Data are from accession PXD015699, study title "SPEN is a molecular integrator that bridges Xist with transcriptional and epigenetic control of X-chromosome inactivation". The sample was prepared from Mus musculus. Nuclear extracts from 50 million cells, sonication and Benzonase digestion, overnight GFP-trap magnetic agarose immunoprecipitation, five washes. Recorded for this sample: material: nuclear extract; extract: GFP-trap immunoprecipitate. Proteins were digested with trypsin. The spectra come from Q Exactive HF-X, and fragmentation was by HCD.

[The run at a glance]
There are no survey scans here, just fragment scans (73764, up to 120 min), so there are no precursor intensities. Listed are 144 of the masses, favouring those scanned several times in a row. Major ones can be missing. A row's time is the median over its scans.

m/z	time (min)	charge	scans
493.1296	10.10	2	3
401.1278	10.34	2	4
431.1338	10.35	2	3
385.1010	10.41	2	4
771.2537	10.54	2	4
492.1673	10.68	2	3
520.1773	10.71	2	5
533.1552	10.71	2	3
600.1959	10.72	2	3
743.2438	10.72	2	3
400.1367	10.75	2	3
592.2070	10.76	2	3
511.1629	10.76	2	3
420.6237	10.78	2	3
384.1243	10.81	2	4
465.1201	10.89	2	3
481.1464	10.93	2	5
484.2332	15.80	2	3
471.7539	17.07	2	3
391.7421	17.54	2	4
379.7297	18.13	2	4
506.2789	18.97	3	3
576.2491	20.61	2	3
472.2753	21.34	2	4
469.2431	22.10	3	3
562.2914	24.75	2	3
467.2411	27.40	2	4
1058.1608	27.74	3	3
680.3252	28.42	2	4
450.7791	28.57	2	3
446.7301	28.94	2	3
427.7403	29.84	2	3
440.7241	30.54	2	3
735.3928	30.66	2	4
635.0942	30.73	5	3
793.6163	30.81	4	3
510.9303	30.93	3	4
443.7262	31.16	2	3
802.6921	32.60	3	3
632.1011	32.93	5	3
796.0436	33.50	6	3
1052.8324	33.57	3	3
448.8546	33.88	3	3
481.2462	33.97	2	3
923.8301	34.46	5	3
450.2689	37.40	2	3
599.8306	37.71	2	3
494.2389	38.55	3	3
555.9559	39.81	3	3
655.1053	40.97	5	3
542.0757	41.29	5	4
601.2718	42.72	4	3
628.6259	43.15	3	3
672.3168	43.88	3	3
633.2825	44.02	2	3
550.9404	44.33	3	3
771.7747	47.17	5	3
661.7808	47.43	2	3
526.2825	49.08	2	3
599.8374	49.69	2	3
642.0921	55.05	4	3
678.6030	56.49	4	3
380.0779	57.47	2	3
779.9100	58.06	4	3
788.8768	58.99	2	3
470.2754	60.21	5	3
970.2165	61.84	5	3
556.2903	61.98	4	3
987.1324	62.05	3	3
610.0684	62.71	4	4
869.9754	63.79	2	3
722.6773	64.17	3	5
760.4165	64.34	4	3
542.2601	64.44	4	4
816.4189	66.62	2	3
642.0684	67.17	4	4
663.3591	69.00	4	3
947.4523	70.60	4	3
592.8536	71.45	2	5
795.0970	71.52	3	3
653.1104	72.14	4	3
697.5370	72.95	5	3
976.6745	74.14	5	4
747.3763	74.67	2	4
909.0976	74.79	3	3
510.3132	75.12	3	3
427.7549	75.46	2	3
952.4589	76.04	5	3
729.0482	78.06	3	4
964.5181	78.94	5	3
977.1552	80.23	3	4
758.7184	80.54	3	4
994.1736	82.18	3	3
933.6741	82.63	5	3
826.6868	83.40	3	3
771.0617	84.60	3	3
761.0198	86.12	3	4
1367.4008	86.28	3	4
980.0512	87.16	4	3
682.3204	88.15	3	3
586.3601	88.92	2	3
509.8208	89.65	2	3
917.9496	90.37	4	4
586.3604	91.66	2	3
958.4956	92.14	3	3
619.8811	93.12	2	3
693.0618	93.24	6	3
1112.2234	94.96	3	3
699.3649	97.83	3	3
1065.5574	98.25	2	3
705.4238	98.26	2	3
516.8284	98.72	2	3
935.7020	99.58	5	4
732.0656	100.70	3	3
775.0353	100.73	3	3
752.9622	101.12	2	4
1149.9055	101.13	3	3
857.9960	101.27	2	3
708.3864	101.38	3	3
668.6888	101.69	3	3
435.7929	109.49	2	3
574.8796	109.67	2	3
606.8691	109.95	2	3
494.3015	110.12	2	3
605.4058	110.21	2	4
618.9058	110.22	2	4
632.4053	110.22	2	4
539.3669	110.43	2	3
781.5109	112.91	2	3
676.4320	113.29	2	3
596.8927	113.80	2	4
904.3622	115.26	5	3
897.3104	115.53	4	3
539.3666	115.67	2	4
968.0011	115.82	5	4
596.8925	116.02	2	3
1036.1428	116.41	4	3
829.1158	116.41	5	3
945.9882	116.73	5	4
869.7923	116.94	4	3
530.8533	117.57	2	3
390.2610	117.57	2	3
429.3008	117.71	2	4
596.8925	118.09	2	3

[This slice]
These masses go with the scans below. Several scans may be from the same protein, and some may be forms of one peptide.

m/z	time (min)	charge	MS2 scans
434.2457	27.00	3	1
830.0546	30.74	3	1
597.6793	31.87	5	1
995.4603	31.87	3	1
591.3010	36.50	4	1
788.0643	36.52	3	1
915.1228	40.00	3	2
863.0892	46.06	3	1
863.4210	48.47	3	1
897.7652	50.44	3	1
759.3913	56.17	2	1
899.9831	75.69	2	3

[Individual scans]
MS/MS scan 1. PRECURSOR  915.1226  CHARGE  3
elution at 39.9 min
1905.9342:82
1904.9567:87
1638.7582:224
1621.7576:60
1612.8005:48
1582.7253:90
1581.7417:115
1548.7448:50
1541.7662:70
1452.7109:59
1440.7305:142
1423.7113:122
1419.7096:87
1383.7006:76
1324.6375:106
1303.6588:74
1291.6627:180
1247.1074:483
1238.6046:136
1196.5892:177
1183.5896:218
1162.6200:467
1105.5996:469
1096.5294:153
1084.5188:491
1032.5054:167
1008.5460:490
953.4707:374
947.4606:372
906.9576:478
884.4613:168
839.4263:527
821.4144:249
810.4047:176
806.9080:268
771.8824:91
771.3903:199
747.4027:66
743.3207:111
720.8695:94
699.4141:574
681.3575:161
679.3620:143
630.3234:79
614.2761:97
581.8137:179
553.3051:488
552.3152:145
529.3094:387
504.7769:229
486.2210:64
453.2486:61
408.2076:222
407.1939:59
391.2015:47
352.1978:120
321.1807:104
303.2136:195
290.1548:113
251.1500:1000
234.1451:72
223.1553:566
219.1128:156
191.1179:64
Peptide call: HLTTVEGTPGTTEQEGPPPDGLPEKR
Reliability: near certain
Next best: none in contention
Explained peaks: 223.1553 a2, 251.1500 b2, 303.2136 y2, 352.1978 b3, 407.1939 int PPPD, 453.2486 b4, 486.2210 int PGTTE, 504.7769 y9^2, 529.3094 y4, 552.3152 b5, 553.3051 y10^2, 581.8137 y11^2, 614.2761 int PGTTEQ, 681.3575 b6, 699.4141 y6, 821.4144 b8-18, 839.4263 b8, 1008.5460 y9, 1096.5294 y21^2, 1105.5996 y10, 1162.6200 y11, 1196.5892 y23^2, 1238.6046 y24-17^2, 1247.1074 y24^2, 1291.6627 y12, 1303.6588 y25^2, 1324.6375 b13, 1419.7096 y13, 1581.7417 b15, 1638.7582 b16
Likely also present: FAATGSLVHHMTGLSSSK [z=2] - 219.1128 b2, 234.1451 y2, 408.2076 y4, 679.3620 y7, 747.4027 b8, 810.4047 y8, 884.4613 b9, 947.4606 y9, 1084.5188 y10, 1183.5896 y11, 1383.7006 y13, 1423.7113 b14, 1440.7305 y14, 1541.7662 y15, 1612.8005 y16

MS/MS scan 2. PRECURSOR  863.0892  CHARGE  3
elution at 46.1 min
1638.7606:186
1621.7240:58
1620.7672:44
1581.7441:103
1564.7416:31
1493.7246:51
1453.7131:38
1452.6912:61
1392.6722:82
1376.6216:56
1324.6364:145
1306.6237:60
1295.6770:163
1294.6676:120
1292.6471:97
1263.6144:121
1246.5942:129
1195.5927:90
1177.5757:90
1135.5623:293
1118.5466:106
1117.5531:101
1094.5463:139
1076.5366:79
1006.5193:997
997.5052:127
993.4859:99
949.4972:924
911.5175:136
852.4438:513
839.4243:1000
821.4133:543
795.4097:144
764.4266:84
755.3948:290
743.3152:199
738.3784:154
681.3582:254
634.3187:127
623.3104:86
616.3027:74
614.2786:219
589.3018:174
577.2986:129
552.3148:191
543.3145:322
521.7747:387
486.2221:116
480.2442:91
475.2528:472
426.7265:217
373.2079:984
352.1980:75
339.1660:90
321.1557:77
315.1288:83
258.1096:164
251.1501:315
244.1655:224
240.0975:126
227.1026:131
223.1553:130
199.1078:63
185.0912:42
Against scan 1, this peptide measures about 156.10 Da lighter. The peaks in common include scan 1's b2, b3, b5, b6, b8, b13, b15 and b16. Shifted by that mass, divided by the ion's charge: scan 1's y4 to 373.2079 (y3 here), y6 to 543.3145 (y5 here), y9 to 852.4438 (y8 here), y9^2 to 426.7265 (y8^2 here), y10 to 949.4972 (y9 here).
Peptide call: HLTTVEGTPGTTEQEGPPPDGLPEK
Reliability: near certain
Next best: none in contention
Explained peaks: 199.1078 int TP, 223.1553 a2, 227.1026 int PE, 240.0975 int EQ-18, 251.1501 b2, 258.1096 int EQ, 315.1288 int QEG, 352.1980 b3, 373.2079 y3, 426.7265 y8^2, 475.2528 y9^2, 480.2442 int PPDGL, 486.2221 int PGTTE, 543.3145 y5, 552.3148 b5, 577.2986 int PPPDGL, 589.3018 b12-18^2, 614.2786 int PGTTEQ, 623.3104 y12-18^2, 681.3582 b6, 738.3784 b7, 755.3948 y7, 821.4133 b8-18, 839.4243 b8, 852.4438 y8, 949.4972 y9, 1006.5193 y10, 1076.5366 b11-18, 1094.5463 b11, 1117.5531 y11-18, 1118.5466 y11-18 isotope, 1135.5623 y11, 1177.5757 b12-18, 1195.5927 b12, 1246.5942 y12-17, 1263.6144 y12, 1306.6237 b13-18, 1324.6364 b13, 1392.6722 y13, 1452.6912 b14, 1493.7246 y14, 1581.7441 b15, 1621.7240 b16-17, 1638.7606 b16

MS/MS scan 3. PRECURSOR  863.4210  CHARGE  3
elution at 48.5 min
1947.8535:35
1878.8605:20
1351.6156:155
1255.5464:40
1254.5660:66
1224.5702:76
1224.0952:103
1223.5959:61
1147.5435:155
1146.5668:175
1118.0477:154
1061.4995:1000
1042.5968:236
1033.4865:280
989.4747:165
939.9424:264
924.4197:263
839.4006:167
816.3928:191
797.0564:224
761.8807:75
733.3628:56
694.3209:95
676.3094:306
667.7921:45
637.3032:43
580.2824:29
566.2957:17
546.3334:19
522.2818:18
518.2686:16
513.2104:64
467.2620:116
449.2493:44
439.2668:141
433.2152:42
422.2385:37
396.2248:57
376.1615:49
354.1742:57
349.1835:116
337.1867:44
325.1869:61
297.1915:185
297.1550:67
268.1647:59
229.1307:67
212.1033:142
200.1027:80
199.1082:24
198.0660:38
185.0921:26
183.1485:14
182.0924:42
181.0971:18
Peptide call: unassigned

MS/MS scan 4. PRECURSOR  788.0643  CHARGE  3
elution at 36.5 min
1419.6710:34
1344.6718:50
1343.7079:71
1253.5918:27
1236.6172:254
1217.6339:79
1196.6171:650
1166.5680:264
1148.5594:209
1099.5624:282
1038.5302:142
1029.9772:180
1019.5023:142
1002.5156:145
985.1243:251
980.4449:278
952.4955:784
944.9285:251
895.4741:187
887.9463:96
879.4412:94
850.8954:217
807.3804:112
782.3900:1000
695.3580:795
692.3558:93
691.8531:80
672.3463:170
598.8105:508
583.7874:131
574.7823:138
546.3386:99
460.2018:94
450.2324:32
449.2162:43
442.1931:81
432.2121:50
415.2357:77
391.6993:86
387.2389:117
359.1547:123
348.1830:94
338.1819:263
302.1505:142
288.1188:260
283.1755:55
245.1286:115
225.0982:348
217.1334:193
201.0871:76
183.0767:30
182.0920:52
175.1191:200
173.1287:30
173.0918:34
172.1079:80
Peptide call: SAEATKESSKFPFGISPAQSHR
Reliability: near certain
Next best: none in contention
Explained peaks: 173.0918 int AT, 175.1191 y1, 183.0767 int AE-18, 201.0871 int AE, 217.1334 int FP-28, 225.0982 int SH, 245.1286 int FP, 288.1188 b3, 302.1505 int PFG, 348.1830 y6^2, 359.1547 b4, 391.6993 y7^2, 415.2357 int PFGI, 432.2121 a5, 442.1931 b5-18, 449.2162 int FPFG, 450.2324 int SSKF, 460.2018 b5, 574.7823 b11-18^2, 583.7874 b11^2, 598.8105 y11^2, 672.3463 y12^2, 692.3558 y19^3, 695.3580 y6, 782.3900 y7, 879.4412 y16-17^2, 887.9463 y16^2, 895.4741 y8, 952.4955 y9, 1002.5156 y18^2, 1019.5023 b10, 1099.5624 y10, 1148.5594 b11-18, 1166.5680 b11, 1196.6171 y11

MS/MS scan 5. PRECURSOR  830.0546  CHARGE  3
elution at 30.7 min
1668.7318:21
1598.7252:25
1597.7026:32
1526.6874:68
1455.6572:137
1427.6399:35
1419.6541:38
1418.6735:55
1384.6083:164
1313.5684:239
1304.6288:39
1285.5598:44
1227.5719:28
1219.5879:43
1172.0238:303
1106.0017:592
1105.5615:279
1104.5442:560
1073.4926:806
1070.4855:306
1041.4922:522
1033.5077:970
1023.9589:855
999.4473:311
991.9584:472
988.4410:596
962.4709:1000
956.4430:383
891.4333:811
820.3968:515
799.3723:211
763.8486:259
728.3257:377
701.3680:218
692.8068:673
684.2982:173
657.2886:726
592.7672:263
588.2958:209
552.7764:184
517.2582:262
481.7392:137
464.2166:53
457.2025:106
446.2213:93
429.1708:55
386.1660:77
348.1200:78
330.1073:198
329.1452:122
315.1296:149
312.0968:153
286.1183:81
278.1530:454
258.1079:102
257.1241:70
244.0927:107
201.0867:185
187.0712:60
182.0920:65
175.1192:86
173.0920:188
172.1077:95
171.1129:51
Peptide call: AEQQQREEAGGEAAAAAAERGEMK
Reliability: near certain
Next best: none in contention
Explained peaks: 173.0920 a2, 187.0712 int GE, 201.0867 b2, 244.0927 int GGE, 257.1241 int QQ, 258.1079 int EQ, 278.1530 y2, 315.1296 int EAGG, 329.1452 b3, 386.1660 int EQQ, 446.2213 y8^2, 457.2025 b4, 464.2166 y4, 481.7392 y9^2, 517.2582 y10^2, 552.7764 y11^2, 588.2958 y12^2, 592.7672 b11^2, 657.2886 b12^2, 684.2982 b13-17^2, 692.8068 b13^2, 728.3257 b14^2, 763.8486 b15^2, 820.3968 y7, 891.4333 y8, 962.4709 y9, 999.4473 b8, 1033.5077 y10, 1070.4855 b9, 1104.5442 y11, 1106.0017 b22^2, 1304.6288 y13, 1313.5684 b12, 1384.6083 b13, 1418.6735 y15, 1526.6874 b15

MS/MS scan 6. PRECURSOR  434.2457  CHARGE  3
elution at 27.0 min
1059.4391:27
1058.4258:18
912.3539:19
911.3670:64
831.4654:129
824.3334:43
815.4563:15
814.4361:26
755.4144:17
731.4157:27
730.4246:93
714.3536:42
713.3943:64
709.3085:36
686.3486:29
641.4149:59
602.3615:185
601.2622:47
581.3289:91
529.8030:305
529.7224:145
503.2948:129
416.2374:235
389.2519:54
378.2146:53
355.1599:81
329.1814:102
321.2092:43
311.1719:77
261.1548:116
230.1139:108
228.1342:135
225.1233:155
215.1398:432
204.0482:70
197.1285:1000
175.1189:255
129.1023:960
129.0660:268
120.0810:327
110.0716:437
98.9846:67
Peptide call: EIGGLTQVNKNK
Reliability: near certain
Next best: none in contention
Explained peaks: 129.1023 y1-18, 215.1398 a2, 225.1233 b2-18, 228.1342 int IGG, 261.1548 y2, 311.1719 int TQV-18, 329.1814 int TQV, 389.2519 y3, 416.2374 y7^2, 503.2948 y4, 529.8030 y10^2, 602.3615 y5, 713.3943 y6-17, 730.4246 y6, 814.4361 y7-17, 831.4654 y7

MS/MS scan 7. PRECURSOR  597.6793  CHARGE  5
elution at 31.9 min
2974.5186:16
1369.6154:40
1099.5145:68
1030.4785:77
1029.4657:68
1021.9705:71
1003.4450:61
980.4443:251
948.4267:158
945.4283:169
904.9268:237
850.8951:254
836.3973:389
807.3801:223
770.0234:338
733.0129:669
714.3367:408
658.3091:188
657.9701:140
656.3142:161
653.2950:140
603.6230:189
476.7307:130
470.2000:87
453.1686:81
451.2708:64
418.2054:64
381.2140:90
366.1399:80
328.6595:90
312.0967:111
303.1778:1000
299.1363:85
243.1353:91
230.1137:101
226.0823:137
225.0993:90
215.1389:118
Peptide call: QNTGSATQGPAYHGVNRTDEMLHTDQR
Reliability: very likely
Next best: none in contention
Explained peaks: 225.0993 b2-18, 226.0823 b2-17, 230.1137 int TQ, 303.1778 y2, 328.6595 y5^2, 418.2054 y3, 470.2000 b5-18, 603.6230 y15^3, 656.3142 y5, 657.9701 y16^3, 658.3091 y16^3 isotope, 733.0129 y19^3, 836.3973 y14^2, 904.9268 y15^2, 1021.9705 y17^2

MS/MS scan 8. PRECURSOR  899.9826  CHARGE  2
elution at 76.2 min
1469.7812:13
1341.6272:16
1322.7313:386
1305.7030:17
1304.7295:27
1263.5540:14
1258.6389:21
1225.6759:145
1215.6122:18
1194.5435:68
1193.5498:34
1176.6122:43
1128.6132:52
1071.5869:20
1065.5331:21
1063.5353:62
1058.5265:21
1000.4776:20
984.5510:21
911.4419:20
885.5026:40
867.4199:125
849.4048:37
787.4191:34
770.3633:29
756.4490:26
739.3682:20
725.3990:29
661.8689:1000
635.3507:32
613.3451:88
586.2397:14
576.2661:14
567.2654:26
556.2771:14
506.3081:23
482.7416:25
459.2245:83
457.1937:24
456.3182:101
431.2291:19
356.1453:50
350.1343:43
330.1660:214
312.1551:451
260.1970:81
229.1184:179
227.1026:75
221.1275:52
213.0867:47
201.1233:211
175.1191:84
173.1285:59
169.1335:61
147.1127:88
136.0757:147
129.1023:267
Peptide call: DITFPPGSVEATQPVLK
Reliability: near certain
Next best: none in contention
Explained peaks: 129.1023 y1-18, 147.1127 y1, 201.1233 a2, 229.1184 b2, 260.1970 y2, 312.1551 b3-18, 330.1660 b3, 456.3182 y4, 459.2245 b4-18, 556.2771 b5-18, 613.3451 y12^2, 661.8689 y13^2, 885.5026 y8, 1225.6759 y12, 1304.7295 y13-18, 1305.7030 y13-17, 1322.7313 y13

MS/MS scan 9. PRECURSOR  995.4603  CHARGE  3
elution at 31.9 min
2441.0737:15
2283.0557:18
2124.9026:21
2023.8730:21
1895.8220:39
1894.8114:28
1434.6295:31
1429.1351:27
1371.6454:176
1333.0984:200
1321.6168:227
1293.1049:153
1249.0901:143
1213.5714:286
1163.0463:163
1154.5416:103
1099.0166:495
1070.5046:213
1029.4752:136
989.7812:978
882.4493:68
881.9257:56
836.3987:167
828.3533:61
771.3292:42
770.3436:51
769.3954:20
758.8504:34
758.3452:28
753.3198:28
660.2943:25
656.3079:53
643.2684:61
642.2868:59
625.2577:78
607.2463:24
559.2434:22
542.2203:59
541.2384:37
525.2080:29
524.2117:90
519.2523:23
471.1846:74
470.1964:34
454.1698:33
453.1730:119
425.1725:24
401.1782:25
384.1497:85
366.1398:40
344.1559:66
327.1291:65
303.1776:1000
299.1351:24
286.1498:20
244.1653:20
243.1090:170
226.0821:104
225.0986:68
Same neutral mass as scan 7, in a different charge state and at about the same time. The peaks in common include scan 7's y2, y5 and y14^2.
Peptide call: QNTGSATQGPAYHGVNRTDEMLHTDQR
Reliability: near certain
Next best: none in contention
Explained peaks: 225.0986 b2-18, 226.0821 b2-17, 243.1090 b2, 286.1498 y2-17, 303.1776 y2, 327.1291 b3-17, 344.1559 b3, 384.1497 b4-17, 401.1782 b4, 470.1964 b5-18, 471.1846 b5-17, 519.2523 y4, 541.2384 b6-18, 542.2203 b6-17, 559.2434 b6, 642.2868 b7-18, 643.2684 b7-17, 656.3079 y5, 660.2943 b7, 758.3452 y12^2, 758.8504 y12^2 isotope, 769.3954 y6, 770.3436 b8-18, 771.3292 b8-17, 828.3533 b9-17, 836.3987 y14^2, 989.7812 p-17^3, 1029.4752 y8, 1070.5046 y18^2, 1099.0166 y19^2, 1154.5416 y20-17^2, 1163.0463 y20^2, 1213.5714 y21^2, 1249.0901 y22^2, 1333.0984 b25-17^2, 1371.6454 y25^2

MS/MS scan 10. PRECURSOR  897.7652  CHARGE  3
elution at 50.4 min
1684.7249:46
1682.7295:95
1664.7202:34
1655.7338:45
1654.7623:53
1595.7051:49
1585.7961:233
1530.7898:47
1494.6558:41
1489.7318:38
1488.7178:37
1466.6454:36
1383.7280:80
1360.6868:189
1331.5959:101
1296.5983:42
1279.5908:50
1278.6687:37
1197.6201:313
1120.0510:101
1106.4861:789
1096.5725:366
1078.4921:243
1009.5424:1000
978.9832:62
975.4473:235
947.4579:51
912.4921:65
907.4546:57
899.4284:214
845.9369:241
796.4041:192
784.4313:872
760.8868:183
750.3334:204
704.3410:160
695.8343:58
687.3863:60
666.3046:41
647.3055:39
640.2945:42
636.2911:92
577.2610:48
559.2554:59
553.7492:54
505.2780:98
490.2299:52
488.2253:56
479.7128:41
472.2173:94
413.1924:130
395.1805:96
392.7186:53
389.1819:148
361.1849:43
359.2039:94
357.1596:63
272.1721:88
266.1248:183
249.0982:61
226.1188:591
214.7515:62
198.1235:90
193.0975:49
Peptide call: GYMQRNPQMPQYTSPQPGSALSPR
Reliability: near certain
Next best: none in contention
Explained peaks: 193.0975 a2, 198.1235 int PQ-28, 226.1188 int PQ, 272.1721 y2, 357.1596 int PQM, 359.2039 y3, 389.1819 int PQY, 392.7186 y8^2, 479.7128 b8-17^2, 488.2253 b8^2, 490.2299 int PQYT, 505.2780 y10^2, 553.7492 b9^2, 577.2610 int PQYTS, 636.2911 b5, 666.3046 b11^2, 750.3334 b6, 784.4313 y8, 912.4921 y9, 975.4473 b8, 1009.5424 y10, 1078.4921 a9, 1096.5725 y11, 1106.4861 b9, 1197.6201 y12, 1331.5959 b11, 1360.6868 y13, 1494.6558 b12, 1585.7961 y15, 1595.7051 b13, 1664.7202 b14-18, 1682.7295 b14
Likely also present: HQFPHFLEENKIAVS [z=2] - 266.1248 b2, 413.1924 b3, 647.3055 b5, 907.4546 b7, 1279.5908 b10, 1383.7280 y12, 1530.7898 y13

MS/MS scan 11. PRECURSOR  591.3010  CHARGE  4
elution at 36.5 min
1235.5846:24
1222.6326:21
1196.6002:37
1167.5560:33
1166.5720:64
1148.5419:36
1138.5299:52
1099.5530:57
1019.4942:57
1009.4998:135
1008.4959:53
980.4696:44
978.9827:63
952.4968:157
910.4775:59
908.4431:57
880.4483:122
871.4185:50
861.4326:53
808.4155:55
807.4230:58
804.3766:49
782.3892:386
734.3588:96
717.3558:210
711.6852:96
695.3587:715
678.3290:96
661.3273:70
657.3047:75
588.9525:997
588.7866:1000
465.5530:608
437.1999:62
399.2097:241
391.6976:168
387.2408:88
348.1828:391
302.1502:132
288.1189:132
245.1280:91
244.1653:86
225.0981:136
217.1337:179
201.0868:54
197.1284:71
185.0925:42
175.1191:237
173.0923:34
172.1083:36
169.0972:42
The same neutral mass as scan 4, at another charge and at about the same time. Shared peaks include that scan's b10, b11, y1, y6, y6^2, y7, y7^2 and y9.
Peptide call: SAEATKESSKFPFGISPAQSHR
Reliability: near certain
Next best: none in contention
Explained peaks: 175.1191 y1, 288.1189 b3, 302.1502 int PFG, 348.1828 y6^2, 391.6976 y7^2, 399.2097 y3, 437.1999 b9-18^2, 678.3290 y6-17, 695.3587 y6, 734.3588 b14^2, 782.3892 y7, 804.3766 b8, 952.4968 y9, 1019.4942 b10, 1166.5720 b11

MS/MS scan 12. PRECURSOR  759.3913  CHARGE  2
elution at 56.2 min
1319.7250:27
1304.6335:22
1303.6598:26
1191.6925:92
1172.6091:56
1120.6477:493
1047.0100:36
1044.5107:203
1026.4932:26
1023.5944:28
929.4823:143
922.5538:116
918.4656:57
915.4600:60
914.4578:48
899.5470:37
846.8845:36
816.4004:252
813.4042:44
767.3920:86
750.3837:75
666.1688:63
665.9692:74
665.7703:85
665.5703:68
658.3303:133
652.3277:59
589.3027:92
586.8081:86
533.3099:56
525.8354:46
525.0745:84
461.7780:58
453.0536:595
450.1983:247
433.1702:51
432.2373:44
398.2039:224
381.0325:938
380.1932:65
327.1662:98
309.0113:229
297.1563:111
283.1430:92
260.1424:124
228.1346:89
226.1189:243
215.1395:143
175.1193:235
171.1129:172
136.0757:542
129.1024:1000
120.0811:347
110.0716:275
Peptide call: LTMKDIGTPEAWR
Reliability: near certain
Next best: none in contention
Explained peaks: 175.1193 y1, 215.1395 b2, 380.1932 y6^2, 432.2373 y3, 586.8081 y10^2, 589.3027 b5, 652.3277 y11^2, 658.3303 y5, 750.3837 p-18^2, 816.4004 y7, 929.4823 y8, 1026.4932 y9-18, 1044.5107 y9, 1172.6091 y10, 1303.6598 y11
Likely also present: TPQAPTPANLVVGPR [z=2] - 327.1662 b3, 398.2039 b4, 922.5538 y9, 1023.5944 y10, 1120.6477 y11, 1191.6925 y12

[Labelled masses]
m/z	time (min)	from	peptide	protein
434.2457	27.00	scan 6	EIGGLTQVNKNK	Arid1a
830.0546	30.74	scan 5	AEQQQREEAGGEAAAAAAERGEMK	Arid1a
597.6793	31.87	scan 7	QNTGSATQGPAYHGVNRTDEMLHTDQR	Arid1a
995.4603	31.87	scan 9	QNTGSATQGPAYHGVNRTDEMLHTDQR	Arid1a
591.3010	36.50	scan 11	SAEATKESSKFPFGISPAQSHR	Arid1a
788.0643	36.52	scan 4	SAEATKESSKFPFGISPAQSHR	Arid1a
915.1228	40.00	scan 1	HLTTVEGTPGTTEQEGPPPDGLPEKR	Arid1a
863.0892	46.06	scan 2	HLTTVEGTPGTTEQEGPPPDGLPEK	Arid1a
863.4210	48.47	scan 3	unknown	-
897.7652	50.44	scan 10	GYMQRNPQMPQYTSPQPGSALSPR	Arid1a
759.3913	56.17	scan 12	LTMKDIGTPEAWR	Arid1a
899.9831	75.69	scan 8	DITFPPGSVEATQPVLK	Arid1a

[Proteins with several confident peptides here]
- Scans 1, 2, 4, 5, 6, 7, 8, 9, 10, 11 and 12: 9 peptides of AT-rich interactive domain-containing protein 1A (Arid1a, A2BH40). These scans cover residues 26-49, 752-775, 1061-1072, 1513-1539, 1639-1655, 1660-1672, 1879-1904 and 1927-1948 of its 2283 residues.